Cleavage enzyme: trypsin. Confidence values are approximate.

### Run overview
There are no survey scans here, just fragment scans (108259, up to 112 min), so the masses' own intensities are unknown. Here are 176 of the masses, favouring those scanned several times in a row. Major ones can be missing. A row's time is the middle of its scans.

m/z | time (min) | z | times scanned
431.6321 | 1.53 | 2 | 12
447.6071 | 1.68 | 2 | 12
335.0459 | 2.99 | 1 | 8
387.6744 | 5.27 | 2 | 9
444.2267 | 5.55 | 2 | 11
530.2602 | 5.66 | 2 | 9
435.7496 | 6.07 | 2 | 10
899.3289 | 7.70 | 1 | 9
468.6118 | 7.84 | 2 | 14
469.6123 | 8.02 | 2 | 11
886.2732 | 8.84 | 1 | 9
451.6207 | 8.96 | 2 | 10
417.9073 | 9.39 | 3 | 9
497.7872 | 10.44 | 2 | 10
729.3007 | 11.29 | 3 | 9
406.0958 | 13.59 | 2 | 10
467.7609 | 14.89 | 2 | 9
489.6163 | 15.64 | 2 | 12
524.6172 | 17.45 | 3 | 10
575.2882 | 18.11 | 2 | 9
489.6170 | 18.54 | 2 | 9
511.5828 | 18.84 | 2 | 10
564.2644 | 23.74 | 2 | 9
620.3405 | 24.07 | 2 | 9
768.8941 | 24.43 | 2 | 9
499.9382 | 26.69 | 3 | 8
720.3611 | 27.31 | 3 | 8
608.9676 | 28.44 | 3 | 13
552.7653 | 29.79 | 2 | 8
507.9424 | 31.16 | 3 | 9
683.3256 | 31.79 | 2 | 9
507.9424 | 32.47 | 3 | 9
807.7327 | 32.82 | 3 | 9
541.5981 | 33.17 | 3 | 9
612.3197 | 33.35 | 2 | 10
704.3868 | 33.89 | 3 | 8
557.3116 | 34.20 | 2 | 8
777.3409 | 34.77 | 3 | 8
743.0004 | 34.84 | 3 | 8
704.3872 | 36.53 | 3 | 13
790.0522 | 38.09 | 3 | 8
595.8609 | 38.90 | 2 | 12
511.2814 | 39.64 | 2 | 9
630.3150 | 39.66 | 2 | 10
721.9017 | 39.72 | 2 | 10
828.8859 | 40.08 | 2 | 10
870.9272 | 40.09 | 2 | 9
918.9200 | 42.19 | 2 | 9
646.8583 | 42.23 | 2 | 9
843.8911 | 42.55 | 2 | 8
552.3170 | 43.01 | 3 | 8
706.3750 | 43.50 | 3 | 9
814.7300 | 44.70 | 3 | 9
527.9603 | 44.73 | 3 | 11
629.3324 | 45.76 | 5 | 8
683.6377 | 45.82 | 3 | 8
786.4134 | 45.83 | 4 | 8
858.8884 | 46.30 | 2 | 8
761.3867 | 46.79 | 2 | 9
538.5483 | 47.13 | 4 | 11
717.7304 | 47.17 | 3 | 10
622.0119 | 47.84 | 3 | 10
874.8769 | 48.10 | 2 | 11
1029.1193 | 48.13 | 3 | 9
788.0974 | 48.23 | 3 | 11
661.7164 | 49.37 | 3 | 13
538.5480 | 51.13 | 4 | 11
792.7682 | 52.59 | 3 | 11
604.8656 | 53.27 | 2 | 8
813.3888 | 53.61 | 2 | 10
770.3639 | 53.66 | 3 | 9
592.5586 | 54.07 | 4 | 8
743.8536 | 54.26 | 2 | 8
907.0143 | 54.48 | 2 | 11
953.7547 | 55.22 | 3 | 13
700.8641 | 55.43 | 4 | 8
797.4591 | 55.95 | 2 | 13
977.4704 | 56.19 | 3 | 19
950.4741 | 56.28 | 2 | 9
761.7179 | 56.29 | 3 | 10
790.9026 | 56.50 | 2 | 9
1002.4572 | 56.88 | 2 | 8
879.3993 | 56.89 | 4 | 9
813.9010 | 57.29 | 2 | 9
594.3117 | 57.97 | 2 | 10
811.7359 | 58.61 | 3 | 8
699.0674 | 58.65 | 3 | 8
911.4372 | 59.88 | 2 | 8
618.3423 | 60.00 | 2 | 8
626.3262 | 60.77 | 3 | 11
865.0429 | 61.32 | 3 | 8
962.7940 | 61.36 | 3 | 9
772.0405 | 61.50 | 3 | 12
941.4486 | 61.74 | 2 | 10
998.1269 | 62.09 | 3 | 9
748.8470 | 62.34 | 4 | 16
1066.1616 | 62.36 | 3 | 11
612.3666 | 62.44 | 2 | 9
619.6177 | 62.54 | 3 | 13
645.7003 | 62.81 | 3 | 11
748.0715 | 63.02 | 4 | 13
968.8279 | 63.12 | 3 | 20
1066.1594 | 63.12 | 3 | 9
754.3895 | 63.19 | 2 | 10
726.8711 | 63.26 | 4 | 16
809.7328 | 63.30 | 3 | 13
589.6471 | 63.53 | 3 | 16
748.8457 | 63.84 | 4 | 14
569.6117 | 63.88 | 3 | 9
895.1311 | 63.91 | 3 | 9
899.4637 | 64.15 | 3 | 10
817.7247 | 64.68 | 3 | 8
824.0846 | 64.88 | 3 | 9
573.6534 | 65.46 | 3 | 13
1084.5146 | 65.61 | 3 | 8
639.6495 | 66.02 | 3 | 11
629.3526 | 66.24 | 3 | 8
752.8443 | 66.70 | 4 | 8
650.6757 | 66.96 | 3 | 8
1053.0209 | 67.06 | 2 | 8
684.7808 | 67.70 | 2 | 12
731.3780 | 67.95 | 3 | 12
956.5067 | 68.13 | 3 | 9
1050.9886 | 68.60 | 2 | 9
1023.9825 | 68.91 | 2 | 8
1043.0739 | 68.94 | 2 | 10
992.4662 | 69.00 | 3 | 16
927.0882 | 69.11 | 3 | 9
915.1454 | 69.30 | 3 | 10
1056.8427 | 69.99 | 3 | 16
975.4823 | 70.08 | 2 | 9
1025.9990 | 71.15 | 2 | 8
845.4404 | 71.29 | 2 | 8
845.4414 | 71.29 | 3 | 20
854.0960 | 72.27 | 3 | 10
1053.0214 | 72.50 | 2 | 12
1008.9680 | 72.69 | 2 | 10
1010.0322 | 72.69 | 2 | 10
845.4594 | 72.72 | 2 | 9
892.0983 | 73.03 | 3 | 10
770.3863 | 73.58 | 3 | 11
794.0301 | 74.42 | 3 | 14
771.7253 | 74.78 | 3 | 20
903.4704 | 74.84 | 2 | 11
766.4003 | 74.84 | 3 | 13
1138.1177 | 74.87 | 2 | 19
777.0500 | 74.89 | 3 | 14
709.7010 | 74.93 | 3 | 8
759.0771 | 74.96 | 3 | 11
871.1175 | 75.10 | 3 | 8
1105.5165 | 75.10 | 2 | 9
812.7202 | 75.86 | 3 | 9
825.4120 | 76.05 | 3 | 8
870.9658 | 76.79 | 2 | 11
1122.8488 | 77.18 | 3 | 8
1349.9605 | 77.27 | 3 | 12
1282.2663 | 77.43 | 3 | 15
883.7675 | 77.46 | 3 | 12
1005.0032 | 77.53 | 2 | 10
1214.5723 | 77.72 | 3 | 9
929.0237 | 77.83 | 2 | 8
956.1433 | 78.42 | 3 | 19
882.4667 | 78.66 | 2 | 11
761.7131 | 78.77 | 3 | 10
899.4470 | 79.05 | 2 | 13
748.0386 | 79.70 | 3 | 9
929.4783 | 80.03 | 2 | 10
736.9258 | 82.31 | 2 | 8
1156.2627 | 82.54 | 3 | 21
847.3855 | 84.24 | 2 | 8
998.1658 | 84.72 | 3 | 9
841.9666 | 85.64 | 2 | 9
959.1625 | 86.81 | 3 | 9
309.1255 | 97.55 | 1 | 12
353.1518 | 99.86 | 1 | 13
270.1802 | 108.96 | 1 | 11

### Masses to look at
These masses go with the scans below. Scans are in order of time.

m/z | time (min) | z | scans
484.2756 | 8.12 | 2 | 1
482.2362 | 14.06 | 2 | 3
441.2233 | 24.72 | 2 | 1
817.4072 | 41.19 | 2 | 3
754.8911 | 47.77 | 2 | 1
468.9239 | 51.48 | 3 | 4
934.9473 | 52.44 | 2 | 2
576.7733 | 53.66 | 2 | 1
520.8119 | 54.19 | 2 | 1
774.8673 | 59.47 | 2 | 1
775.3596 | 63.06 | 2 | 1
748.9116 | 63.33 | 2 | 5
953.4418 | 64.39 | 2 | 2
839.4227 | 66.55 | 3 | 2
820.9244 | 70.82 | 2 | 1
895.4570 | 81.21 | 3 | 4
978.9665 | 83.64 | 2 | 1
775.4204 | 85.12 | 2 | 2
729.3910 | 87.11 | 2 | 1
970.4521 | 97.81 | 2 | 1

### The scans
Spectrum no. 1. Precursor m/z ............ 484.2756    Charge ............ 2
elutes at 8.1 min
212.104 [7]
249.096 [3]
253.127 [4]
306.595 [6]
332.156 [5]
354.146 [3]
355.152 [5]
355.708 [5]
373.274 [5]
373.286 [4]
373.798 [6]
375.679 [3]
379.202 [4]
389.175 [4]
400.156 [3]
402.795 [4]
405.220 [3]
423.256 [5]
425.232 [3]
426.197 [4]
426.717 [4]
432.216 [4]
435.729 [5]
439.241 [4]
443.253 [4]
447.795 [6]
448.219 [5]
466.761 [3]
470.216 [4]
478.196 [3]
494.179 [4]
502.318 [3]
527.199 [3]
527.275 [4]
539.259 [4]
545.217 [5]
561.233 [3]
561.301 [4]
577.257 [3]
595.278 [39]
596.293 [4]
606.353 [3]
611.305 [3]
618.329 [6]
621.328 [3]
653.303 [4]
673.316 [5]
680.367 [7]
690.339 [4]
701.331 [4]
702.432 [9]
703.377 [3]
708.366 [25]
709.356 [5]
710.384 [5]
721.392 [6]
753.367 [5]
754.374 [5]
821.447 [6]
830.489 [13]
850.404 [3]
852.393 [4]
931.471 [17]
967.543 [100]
Peptide: HQTVEIIK
Conf.: probable
Peak annotations:
- y3+, 373.274
- y4+, 502.318
- y6+, 702.432
- y7+, 830.489
- b5+, 595.278
- b6+, 708.366
- b7+, 821.447
- b2-NH3+, 249.096
- b4-H2O+, 448.219
- b6-H2O+, 690.339
- a6+, 680.367
- parent+, 967.543

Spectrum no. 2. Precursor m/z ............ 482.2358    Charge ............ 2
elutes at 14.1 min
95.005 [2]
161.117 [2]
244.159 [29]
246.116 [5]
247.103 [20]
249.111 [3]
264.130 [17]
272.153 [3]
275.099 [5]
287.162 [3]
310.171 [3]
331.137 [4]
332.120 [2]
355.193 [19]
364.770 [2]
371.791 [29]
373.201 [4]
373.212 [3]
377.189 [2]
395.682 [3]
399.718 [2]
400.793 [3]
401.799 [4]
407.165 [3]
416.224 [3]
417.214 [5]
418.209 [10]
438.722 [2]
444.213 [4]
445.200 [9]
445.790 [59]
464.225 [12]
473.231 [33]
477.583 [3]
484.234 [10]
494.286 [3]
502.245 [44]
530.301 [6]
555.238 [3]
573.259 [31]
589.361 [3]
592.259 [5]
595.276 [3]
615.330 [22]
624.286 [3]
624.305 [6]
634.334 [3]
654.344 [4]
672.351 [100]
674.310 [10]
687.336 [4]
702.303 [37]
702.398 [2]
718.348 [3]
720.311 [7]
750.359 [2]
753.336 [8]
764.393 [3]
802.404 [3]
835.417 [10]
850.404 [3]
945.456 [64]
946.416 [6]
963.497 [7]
Peptide: QYGLEEPK
Conf.: secure
Peak annotations:
- y2+, 244.159
- y3+, 373.212
- y4+, 502.245
- y5+, 615.330
- y6+, 672.351
- y7+, 835.417
- y7++, 418.209
- b6+, 720.311
- y3-H2O+, 355.193
- y4-H2O+, 484.234
- y6-H2O+, 654.344
- b2-NH3+, 275.099
- b3-H2O+, 331.137
- b3-NH3+, 332.120
- b4-H2O+, 444.213
- b4-NH3+, 445.200
- b5-H2O+, 573.259
- b6-H2O+, 702.303
- a2+, 264.130
- parent-H2O++, 473.231

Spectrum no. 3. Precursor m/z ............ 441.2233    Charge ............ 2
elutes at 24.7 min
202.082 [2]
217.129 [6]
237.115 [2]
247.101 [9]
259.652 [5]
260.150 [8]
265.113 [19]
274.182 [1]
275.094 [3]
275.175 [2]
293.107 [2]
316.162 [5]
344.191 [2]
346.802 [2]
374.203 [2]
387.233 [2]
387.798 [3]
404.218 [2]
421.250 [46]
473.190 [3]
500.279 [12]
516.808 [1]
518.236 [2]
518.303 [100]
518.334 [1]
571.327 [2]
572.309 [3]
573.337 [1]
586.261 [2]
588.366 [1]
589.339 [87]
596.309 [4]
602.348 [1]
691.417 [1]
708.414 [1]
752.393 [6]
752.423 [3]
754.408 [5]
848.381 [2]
Peptide: EYAPFVR
Conf.: probable
Peak annotations:
- y2+, 274.182
- y3+, 421.250
- y4+, 518.303
- y4++, 259.652
- y5+, 589.339
- y6+, 752.393
- b2+, 293.107
- y5-NH3+, 572.309
- a2+, 265.113
- internal APF, 316.162
- internal PFV, 344.191

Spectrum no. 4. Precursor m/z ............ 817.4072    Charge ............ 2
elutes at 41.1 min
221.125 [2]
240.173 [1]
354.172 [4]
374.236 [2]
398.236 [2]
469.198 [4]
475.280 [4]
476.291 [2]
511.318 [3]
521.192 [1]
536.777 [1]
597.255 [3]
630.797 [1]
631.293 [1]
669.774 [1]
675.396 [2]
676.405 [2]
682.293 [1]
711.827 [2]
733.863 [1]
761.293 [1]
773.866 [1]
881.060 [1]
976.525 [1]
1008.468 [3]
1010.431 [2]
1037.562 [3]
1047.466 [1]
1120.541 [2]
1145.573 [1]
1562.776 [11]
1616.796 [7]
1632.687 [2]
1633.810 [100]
Peptide: APNADQNTFSLTLNK
Conf.: secure
Peak annotations:
- y3+, 374.236
- y4+, 475.280
- y6+, 675.396
- y9+, 1037.562
- y14+, 1562.776
- b4+, 354.172
- b5+, 469.198
- b6+, 597.255

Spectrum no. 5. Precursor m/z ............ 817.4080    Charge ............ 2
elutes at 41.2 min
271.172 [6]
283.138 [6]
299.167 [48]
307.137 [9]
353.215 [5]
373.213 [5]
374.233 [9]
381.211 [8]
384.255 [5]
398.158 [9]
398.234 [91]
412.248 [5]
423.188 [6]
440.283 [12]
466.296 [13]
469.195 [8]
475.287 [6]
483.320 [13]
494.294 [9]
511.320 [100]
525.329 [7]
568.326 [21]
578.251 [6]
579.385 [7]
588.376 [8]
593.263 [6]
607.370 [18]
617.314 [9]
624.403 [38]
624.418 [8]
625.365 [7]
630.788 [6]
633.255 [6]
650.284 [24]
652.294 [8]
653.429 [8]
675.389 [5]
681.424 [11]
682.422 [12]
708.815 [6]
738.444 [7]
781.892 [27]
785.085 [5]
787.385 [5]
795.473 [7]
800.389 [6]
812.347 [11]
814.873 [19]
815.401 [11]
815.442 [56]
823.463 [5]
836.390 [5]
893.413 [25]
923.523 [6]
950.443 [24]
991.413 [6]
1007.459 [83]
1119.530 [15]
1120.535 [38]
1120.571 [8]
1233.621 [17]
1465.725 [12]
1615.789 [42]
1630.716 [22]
Same precursor as scan 4 and at about the same time. The peaks in common include that scan's b5+, y3+ and y4+.
Peptide: APNADQNTFSLTLNK
Conf.: probable
Peak annotations:
- y3+, 374.233
- y4+, 475.287
- y5+, 588.376
- y8+, 923.523
- y13+, 1465.725
- y14++, 781.892
- b3+, 283.138
- b5+, 469.195
- b8+, 812.347

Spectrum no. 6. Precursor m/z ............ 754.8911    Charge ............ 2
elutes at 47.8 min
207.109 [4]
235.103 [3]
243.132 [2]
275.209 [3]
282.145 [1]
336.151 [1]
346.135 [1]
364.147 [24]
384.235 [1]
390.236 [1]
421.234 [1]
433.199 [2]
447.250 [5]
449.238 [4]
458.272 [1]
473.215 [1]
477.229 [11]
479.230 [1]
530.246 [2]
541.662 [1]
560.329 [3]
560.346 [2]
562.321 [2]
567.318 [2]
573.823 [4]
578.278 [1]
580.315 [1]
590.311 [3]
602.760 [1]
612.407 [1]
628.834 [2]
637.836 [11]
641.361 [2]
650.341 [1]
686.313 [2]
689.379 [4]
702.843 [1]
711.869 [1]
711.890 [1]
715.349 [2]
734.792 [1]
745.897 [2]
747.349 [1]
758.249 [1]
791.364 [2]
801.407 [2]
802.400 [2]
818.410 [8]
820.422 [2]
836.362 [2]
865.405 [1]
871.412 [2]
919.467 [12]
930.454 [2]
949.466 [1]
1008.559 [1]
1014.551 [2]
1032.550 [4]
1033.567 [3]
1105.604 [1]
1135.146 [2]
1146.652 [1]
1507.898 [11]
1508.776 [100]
Peptide: SFEIITEELGDKK
Conf.: secure
Peak annotations:
- y2+, 275.209
- y3+, 390.236
- y4+, 447.250
- y5+, 560.346
- y6+, 689.379
- y7+, 818.410
- y8+, 919.467
- y9+, 1032.550
- y11++, 637.836
- b2+, 235.103
- b3+, 364.147
- b4+, 477.229
- b5+, 590.311
- b7+, 820.422
- b8+, 949.466
- y7-NH3+, 801.407
- y9-H2O+, 1014.551
- y11-H2O++, 628.834
- b3-H2O+, 346.135
- b7-H2O+, 802.400
- a2+, 207.109
- a3+, 336.151
- a4+, 449.238
- a5+, 562.321
- parent-H2O++, 745.897
- parent+, 1508.776

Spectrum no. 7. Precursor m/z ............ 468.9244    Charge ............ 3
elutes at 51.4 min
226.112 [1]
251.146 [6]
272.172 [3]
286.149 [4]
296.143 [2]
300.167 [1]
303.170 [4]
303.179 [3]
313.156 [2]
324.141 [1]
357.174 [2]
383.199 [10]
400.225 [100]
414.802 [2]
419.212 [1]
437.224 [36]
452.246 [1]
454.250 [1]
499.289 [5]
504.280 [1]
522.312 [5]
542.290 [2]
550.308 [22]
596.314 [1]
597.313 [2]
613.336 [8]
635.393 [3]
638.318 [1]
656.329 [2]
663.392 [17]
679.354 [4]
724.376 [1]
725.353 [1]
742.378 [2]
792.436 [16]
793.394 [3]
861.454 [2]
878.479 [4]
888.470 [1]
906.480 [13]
Peptide: unassigned

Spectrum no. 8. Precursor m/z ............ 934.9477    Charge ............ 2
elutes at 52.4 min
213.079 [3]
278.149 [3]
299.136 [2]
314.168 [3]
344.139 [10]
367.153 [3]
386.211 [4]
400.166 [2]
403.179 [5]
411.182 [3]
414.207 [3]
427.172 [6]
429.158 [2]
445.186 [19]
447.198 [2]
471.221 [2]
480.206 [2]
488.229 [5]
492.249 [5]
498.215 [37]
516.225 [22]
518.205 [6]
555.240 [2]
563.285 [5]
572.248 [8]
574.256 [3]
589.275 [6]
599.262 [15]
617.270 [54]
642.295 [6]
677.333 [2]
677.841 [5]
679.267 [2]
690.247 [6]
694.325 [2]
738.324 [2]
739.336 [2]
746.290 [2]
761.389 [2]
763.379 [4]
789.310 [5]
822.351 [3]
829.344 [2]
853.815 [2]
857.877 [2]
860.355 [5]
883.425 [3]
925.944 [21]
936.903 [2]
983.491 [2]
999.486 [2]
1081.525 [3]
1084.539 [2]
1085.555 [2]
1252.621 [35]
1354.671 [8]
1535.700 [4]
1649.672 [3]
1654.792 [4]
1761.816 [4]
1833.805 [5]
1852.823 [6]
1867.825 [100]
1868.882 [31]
Peptide: DVETATPATINTYDVMK
Conf.: secure
Peak annotations:
- y2+, 278.149
- y4+, 492.249
- y8+, 983.491
- y9+, 1084.539
- y11+, 1252.621
- y12++, 677.333
- y14++, 763.379
- y15+, 1654.792
- b3+, 344.139
- b4+, 445.186
- b5+, 516.225
- b6+, 617.270
- b10+, 999.486
- y6-NH3+, 739.336
- b4-H2O+, 427.172
- b5-H2O+, 498.215
- b6-H2O+, 599.262
- a5+, 488.229
- a6+, 589.275
- parent-H2O++, 925.944
- parent+, 1868.882
- internal ETAT, 403.179

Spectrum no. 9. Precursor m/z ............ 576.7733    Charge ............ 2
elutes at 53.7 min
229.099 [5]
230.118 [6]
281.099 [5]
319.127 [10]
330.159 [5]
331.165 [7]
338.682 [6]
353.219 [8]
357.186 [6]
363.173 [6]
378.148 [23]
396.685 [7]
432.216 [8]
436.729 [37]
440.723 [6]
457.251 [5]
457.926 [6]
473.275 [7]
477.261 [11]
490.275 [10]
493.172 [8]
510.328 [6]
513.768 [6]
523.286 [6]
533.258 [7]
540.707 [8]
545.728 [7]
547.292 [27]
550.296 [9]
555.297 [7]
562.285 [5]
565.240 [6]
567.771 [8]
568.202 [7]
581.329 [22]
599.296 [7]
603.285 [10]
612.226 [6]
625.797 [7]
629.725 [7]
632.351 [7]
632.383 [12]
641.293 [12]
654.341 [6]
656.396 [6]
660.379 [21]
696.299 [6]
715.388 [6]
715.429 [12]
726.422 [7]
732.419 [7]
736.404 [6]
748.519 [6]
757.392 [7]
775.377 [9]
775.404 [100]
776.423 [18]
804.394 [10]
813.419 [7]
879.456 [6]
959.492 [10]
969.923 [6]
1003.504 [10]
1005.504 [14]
Peptide: GHPALALDPMM
Conf.: secure
Peak annotations:
- y2+, 281.099
- y3+, 378.148
- y4+, 493.172
- b4+, 363.173
- b6+, 547.292
- b7+, 660.379
- b8+, 775.404
- b9++, 436.729
- b10+, 1003.504
- b8-H2O+, 757.392
- a7+, 632.383
- parent-H2O++, 567.771

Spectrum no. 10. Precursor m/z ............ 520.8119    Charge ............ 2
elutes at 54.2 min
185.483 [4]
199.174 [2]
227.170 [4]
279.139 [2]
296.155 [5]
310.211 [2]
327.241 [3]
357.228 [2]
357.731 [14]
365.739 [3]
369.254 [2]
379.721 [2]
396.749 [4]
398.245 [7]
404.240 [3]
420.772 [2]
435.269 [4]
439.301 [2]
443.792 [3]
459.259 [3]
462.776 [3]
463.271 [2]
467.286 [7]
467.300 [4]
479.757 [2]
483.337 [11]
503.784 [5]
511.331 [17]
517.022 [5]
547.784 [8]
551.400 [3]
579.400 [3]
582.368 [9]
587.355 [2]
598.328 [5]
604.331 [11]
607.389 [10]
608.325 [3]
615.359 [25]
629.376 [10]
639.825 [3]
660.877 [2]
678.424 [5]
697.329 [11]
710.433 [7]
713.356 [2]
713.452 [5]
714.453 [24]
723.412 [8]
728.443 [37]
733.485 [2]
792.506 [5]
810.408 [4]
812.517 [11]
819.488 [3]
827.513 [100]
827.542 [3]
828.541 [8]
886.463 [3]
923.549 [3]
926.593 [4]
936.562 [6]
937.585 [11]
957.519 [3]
Peptide: NVVLRPSGAK
Conf.: secure
Peak annotations:
- y5+, 459.259
- y6+, 615.359
- y7+, 728.443
- y8+, 827.513
- b5+, 582.368
- y6-NH3+, 598.328
- y7-H2O+, 710.433

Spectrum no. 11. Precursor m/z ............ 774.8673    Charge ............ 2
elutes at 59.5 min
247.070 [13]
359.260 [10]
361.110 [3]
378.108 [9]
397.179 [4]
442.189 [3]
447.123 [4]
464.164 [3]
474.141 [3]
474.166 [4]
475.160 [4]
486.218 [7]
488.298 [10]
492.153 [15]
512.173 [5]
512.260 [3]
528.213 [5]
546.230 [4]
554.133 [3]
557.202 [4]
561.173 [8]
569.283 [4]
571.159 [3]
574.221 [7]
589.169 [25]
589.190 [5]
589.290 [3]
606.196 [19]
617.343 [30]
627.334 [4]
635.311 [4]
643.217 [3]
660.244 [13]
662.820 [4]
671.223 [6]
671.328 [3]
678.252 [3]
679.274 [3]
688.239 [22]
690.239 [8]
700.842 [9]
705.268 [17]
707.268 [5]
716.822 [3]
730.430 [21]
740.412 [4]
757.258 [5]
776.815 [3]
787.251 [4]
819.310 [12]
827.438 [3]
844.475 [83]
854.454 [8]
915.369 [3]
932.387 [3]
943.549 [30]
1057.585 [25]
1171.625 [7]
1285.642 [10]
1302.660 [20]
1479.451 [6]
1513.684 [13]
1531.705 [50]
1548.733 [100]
Peptide: MDMNNVNIEEIVK
Conf.: secure
Peak annotations:
- y3+, 359.260
- y4+, 488.298
- y5+, 617.343
- y6+, 730.430
- y7+, 844.475
- y8+, 943.549
- y9+, 1057.585
- y10+, 1171.625
- y11+, 1302.660
- b2+, 247.070
- b3+, 378.108
- b4+, 492.153
- b5+, 606.196
- b6+, 705.268
- b7+, 819.310
- b8+, 932.387
- y7-NH3+, 827.438
- y11-NH3+, 1285.642
- y12-NH3++, 700.842
- b4-H2O+, 474.141
- b5-NH3+, 589.169
- b6-NH3+, 688.239
- b8-NH3+, 915.369
- parent+, 1548.733
- internal DMNN, 475.160
- internal NIEE, 486.218

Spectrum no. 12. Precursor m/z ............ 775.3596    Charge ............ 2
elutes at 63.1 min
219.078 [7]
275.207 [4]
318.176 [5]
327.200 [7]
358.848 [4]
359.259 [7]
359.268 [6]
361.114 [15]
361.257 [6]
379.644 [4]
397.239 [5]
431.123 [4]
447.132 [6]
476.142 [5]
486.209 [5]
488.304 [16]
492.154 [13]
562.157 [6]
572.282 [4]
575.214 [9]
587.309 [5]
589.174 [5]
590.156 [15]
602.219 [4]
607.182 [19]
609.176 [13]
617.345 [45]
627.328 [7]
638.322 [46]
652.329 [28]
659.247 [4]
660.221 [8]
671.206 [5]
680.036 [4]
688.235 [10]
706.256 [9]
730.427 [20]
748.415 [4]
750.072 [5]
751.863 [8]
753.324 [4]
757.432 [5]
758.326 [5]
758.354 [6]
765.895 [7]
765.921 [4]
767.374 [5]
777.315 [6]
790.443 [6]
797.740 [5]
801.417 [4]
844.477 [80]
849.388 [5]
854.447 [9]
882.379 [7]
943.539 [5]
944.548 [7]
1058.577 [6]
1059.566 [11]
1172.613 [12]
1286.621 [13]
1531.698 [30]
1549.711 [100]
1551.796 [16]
Compared with scan 11, this peptide measures about 0.98 Da heavier. Recurring here: scan 11's b4+, y3+, y4+, y5+, y6+, y7+ and y8+. Shifted by that mass: scan 11's b5+ to 607.182, b6+ to 706.256, y9+ to 1058.577, y10+ to 1172.613.
Peptide: MDMNN(deam)VNIEEIVK
Conf.: secure
Peak annotations:
- y3+, 359.268
- y4+, 488.304
- y5+, 617.345
- y6+, 730.427
- y7+, 844.477
- y8+, 943.539
- y9+, 1058.577
- y10+, 1172.613
- y11++, 652.329
- b4+, 492.154
- b5+, 607.182
- b6+, 706.256
- y11-NH3+, 1286.621
- b5-H2O+, 589.174
- b5-NH3+, 590.156
- b6-H2O+, 688.235
- a2+, 219.078
- parent+, 1549.711
- internal VNI, 327.200
- internal DMN, 361.114
- internal DMNN(deam), 476.142

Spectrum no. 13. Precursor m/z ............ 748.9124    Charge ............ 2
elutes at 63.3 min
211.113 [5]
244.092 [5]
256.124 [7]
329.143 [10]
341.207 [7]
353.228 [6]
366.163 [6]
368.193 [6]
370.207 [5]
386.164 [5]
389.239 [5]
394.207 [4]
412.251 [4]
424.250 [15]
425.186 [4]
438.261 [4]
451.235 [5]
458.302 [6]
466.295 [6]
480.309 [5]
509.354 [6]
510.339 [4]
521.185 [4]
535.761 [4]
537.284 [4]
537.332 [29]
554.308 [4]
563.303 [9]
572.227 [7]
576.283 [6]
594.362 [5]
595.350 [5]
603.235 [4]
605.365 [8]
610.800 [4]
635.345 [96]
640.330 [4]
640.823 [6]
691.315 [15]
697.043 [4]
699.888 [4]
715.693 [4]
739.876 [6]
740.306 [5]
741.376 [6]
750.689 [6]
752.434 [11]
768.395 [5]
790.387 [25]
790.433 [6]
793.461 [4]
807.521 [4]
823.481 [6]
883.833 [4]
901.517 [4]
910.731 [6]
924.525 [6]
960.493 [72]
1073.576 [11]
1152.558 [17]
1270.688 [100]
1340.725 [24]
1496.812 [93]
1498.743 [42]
Peptide: VGAPVIGLVDC(cam)AGLR
Conf.: secure
Peak annotations:
- y5+, 576.283
- y6+, 691.315
- y7+, 790.387
- y9+, 960.493
- y10+, 1073.576
- y10++, 537.284
- y12++, 635.345
- y13+, 1340.725
- b5+, 424.250
- b6+, 537.332
- b7+, 594.362
- parent+, 1496.812

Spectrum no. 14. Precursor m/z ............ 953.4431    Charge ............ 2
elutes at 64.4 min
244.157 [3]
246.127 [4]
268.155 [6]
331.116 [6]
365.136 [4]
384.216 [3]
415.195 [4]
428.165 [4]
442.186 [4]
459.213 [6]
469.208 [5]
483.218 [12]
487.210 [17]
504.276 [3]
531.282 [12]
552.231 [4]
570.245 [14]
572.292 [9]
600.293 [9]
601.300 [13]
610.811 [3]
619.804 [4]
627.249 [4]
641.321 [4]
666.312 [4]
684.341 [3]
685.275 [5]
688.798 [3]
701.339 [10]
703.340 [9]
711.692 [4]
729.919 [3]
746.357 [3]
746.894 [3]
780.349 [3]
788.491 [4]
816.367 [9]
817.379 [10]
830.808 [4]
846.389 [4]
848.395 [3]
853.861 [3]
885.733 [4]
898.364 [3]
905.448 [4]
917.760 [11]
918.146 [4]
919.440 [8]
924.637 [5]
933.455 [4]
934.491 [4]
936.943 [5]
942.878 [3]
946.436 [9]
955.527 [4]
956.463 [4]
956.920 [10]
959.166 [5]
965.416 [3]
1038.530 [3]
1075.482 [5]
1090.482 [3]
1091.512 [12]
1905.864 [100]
Peptide: SENGVITDPFYLSPEHT
Conf.: probable
Peak annotations:
- y4+, 483.218
- y5+, 570.245
- y7+, 846.389
- b5+, 487.210
- b6+, 600.293
- b7+, 701.339
- b8+, 816.367
- y5-H2O+, 552.231
- a5+, 459.213
- parent+, 1905.864

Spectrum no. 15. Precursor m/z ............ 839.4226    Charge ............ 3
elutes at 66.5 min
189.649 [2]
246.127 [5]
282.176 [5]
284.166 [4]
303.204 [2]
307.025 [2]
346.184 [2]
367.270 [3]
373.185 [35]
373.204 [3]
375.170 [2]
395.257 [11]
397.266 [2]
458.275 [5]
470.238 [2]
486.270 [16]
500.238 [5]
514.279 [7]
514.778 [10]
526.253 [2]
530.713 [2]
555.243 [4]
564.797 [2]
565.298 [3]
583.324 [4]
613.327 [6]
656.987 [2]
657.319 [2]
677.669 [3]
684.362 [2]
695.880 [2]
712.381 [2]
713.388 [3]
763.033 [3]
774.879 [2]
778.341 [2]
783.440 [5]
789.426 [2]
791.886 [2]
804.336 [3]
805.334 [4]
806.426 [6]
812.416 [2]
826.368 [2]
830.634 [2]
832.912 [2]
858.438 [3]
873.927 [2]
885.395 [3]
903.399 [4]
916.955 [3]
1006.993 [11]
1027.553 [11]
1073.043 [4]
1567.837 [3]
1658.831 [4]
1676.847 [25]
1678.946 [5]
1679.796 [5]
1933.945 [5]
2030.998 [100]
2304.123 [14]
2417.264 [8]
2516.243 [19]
Peptide: LVC(cam)IPTSSGTGSEVTPFAVITDHK
Conf.: secure
Peak annotations:
- y2+, 284.166
- y4+, 500.238
- y5+, 613.327
- y6+, 712.381
- y7+, 783.440
- y9+, 1027.553
- y9++, 514.279
- y10++, 564.797
- y16+, 1658.831
- y18++, 916.955
- y19+, 1933.945
- y20+, 2030.998
- y22+, 2304.123
- b3+, 373.185
- b4+, 486.270
- b5+, 583.324
- b6+, 684.362
- b8+, 858.438
- y20-H2O++, 1006.993
- a4+, 458.275
- parent+, 2516.243
- internal VC(cam)IP, 470.238
- y10++ 13C, 565.298

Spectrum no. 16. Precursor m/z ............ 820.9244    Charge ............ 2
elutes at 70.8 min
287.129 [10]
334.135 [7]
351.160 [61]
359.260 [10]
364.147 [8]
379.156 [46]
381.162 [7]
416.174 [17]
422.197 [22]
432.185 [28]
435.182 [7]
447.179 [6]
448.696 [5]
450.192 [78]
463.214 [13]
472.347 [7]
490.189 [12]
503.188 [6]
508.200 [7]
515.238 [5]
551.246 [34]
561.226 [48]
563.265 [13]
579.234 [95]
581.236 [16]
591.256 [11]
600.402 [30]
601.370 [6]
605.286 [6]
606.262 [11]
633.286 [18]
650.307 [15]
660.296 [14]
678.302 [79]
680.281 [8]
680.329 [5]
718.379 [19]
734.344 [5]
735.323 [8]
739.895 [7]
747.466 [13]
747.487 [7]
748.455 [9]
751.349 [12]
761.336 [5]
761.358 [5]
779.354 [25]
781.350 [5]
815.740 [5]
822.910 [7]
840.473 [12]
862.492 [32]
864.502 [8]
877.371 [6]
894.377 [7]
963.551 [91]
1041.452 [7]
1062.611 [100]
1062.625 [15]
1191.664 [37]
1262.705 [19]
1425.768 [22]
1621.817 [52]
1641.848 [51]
Peptide: SGAYAEVTDFGAILVK
Conf.: secure
Peak annotations:
- y3+, 359.260
- y4+, 472.347
- y6+, 600.402
- y7+, 747.466
- y8+, 862.492
- y9+, 963.551
- y10+, 1062.625
- y11+, 1191.664
- y12+, 1262.705
- y13+, 1425.768
- b4+, 379.156
- b5+, 450.192
- b6+, 579.234
- b7+, 678.302
- b8+, 779.354
- b9+, 894.377
- b10+, 1041.452
- y14-H2O++, 739.895
- b5-H2O+, 432.185
- b6-H2O+, 561.226
- b7-H2O+, 660.296
- b8-H2O+, 761.336
- a5+, 422.197
- a7+, 650.307
- internal YAE, 364.147
- internal AYAE, 435.182
- internal YAEV, 463.214

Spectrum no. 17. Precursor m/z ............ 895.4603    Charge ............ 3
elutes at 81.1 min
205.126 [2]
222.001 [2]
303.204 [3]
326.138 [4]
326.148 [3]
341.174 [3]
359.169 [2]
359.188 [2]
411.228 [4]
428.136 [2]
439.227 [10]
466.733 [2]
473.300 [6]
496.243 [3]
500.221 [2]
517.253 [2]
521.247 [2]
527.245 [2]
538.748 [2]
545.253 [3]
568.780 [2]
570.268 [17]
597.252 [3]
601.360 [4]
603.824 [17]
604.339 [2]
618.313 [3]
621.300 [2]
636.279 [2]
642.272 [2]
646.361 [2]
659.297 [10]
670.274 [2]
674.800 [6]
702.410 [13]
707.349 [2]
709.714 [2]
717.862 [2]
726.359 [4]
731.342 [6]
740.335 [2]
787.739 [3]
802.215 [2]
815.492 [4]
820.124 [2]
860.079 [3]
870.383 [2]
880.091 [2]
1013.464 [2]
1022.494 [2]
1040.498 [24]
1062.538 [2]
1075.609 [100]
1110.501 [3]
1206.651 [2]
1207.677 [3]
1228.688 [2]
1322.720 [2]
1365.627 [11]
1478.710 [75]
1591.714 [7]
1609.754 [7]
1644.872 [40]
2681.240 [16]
Peptide: SGTIGENPNGIPNNLMPYITQVAVGK
Conf.: secure
Peak annotations:
- y3+, 303.204
- y5+, 473.300
- y6+, 601.360
- y7+, 702.410
- y8+, 815.492
- y10+, 1075.609
- y11+, 1206.651
- y11++, 603.824
- y15+, 1644.872
- b4+, 359.188
- b6+, 545.253
- b7+, 659.297
- b9+, 870.383
- b11+, 1040.498
- b14+, 1365.627
- b15+, 1478.710
- b16+, 1609.754
- b4-H2O+, 341.174
- b6-H2O+, 527.245
- b7-NH3+, 642.272
- b11-H2O+, 1022.494
- b16-H2O+, 1591.714
- internal NLM, 359.169
- internal IPNN, 439.227
- internal PNNLM, 570.268

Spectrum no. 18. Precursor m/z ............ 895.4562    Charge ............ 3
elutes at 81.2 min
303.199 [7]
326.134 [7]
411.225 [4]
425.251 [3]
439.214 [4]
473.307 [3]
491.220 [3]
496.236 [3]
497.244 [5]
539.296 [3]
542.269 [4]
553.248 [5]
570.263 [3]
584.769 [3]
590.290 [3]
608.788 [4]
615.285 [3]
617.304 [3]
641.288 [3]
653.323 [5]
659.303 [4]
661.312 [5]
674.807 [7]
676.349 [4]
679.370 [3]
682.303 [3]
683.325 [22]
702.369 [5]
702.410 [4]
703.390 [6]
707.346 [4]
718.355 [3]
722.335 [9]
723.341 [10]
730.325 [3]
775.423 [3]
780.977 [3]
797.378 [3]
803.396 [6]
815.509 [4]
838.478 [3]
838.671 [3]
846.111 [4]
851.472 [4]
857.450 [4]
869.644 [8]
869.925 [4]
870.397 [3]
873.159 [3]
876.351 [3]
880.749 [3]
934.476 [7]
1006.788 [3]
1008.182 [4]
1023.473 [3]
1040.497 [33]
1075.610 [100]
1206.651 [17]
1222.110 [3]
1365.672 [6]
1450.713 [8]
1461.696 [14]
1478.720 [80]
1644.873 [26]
Same precursor as scan 17 and at about the same time. The peaks in common include scan 17's b11+, b15+, y3+, y5+, y7+, y10+, y11+ and y15+.
Peptide: SGTIGENPNGIPNNLMPYITQVAVGK
Conf.: probable
Peak annotations:
- y3+, 303.199
- y5+, 473.307
- y7+, 702.410
- y10+, 1075.610
- y11+, 1206.651
- y15+, 1644.873
- b7+, 659.303
- b9+, 870.397
- b11+, 1040.497
- b15+, 1478.720
- b7-H2O+, 641.288
- b11-NH3+, 1023.473
- b15-NH3+, 1461.696

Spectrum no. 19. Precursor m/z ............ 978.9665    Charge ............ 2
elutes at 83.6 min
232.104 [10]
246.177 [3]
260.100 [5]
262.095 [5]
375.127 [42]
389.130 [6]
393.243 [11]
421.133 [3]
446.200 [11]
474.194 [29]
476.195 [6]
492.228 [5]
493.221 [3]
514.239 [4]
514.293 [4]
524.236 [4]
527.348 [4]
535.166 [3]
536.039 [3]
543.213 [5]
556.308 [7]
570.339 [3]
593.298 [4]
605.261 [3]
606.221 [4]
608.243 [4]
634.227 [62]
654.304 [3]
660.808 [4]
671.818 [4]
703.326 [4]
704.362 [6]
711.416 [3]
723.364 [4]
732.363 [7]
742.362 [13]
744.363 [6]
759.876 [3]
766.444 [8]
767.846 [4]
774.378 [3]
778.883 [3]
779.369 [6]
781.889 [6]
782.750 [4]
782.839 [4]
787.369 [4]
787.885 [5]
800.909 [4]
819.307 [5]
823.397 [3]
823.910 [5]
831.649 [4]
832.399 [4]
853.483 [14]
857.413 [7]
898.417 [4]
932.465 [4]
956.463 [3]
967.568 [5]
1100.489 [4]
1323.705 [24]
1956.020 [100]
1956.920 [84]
Peptide: C(cam)VDVC(cam)PMELSPLYFVK
Conf.: secure
Peak annotations:
- y2+, 246.177
- y3+, 393.243
- y4+, 556.308
- y6+, 766.444
- y7+, 853.483
- y11+, 1323.705
- y12++, 742.362
- b2+, 260.100
- b3+, 375.127
- b4+, 474.194
- b5+, 634.227
- a4+, 446.200
- internal C(cam)PM, 389.130

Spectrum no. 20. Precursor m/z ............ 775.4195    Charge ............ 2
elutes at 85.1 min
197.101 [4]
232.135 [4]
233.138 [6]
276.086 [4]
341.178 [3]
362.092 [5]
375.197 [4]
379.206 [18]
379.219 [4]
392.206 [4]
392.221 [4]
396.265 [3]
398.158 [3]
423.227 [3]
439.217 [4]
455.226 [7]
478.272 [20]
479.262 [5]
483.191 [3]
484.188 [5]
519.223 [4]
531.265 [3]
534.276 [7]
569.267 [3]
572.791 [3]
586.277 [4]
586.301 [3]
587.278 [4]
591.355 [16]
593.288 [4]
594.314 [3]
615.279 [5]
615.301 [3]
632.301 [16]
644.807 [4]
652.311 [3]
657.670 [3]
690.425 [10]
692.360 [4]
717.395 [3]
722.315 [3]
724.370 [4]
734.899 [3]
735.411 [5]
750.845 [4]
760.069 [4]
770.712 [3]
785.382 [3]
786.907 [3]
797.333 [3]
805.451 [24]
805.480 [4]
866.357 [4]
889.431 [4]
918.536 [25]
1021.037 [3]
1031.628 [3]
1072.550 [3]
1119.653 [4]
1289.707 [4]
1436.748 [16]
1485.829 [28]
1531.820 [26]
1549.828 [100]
Peptide: LM(ox)GNSLLDVIVFGR
Conf.: secure
Peak annotations:
- y2+, 232.135
- y3+, 379.206
- y4+, 478.272
- y5+, 591.355
- y6+, 690.425
- y7+, 805.451
- y8+, 918.536
- y9+, 1031.628
- y12+, 1289.707
- y13+, 1436.748
- b5+, 519.223
- b6+, 632.301
- b10+, 1072.550
- b6-NH3+, 615.279
- parent+, 1549.828

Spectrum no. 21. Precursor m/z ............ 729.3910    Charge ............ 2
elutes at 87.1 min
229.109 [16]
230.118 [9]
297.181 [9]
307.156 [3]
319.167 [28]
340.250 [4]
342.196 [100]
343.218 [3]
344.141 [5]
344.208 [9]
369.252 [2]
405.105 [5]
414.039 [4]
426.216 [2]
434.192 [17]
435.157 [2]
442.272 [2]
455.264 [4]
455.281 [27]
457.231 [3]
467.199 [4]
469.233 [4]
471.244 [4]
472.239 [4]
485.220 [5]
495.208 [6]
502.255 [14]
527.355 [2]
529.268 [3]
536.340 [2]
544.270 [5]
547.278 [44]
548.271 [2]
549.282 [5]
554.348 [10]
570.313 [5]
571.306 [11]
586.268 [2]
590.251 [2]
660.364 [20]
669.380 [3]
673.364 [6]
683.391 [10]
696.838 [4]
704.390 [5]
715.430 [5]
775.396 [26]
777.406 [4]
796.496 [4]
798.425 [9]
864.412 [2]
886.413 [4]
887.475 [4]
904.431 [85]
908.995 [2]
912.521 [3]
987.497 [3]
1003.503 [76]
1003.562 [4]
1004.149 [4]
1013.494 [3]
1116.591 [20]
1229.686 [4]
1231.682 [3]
Peptide: unassigned

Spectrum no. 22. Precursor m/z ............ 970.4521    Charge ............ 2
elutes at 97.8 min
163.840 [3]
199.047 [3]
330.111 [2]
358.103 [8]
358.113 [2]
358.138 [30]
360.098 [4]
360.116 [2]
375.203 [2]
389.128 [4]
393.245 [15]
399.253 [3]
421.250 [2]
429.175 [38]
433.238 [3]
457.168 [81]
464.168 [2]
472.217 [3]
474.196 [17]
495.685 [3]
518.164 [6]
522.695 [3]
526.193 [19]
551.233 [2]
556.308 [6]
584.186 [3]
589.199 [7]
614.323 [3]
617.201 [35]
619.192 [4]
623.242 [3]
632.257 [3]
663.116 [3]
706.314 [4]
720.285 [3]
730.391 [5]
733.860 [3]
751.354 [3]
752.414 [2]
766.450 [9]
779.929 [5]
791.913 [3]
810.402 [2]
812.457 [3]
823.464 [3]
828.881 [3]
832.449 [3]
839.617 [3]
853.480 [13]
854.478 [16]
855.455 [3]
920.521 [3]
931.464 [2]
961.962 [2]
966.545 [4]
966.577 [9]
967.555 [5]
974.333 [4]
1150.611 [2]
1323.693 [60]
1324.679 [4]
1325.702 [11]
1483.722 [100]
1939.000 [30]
Against scan 19, the neutral mass is about 17.03 Da lighter. Shared peaks include scan 19's y3+, y4+, y6+, y7+ and y11+. Moved by the same mass: that scan's b3+ to 358.103, b4+ to 457.168, b5+ to 617.201.
Peptide: C(pyrocam)VDVC(cam)PMELSPLYFVK
Conf.: favoured
Peak annotations:
- y3+, 393.245
- y4+, 556.308
- y6+, 766.450
- y7+, 853.480
- y8+, 966.577
- y11+, 1323.693
- y12+, 1483.722
- y13++, 791.913
- b3+, 358.103
- b4+, 457.168
- b5+, 617.201
- b8+, 974.333
- y12-NH3++, 733.860
- a3+, 330.111
- a4+, 429.175
- internal PME, 358.138
- internal C(cam)PM, 389.128
- internal VDVC(cam), 474.196

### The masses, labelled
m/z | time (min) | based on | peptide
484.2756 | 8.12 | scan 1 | HQTVEIIK
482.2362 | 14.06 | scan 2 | QYGLEEPK
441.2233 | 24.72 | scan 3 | EYAPFVR
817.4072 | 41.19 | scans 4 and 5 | APNADQNTFSLTLNK
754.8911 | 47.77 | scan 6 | SFEIITEELGDKK
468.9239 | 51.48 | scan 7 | unknown
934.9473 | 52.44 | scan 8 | DVETATPATINTYDVMK
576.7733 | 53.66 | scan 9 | GHPALALDPMM
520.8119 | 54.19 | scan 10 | NVVLRPSGAK
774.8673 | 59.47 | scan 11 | MDMNNVNIEEIVK
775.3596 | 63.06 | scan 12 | MDMNN(deam)VNIEEIVK
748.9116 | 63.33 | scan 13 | VGAPVIGLVDC(cam)AGLR
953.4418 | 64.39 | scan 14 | SENGVITDPFYLSPEHT
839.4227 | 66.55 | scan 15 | LVC(cam)IPTSSGTGSEVTPFAVITDHK
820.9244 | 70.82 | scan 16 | SGAYAEVTDFGAILVK
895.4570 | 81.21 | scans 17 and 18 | SGTIGENPNGIPNNLMPYITQVAVGK
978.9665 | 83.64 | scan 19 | C(cam)VDVC(cam)PMELSPLYFVK
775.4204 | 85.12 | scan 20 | LM(ox)GNSLLDVIVFGR
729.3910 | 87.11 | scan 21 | unknown
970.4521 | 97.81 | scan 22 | C(pyrocam)VDVC(cam)PMELSPLYFVK (uncertain)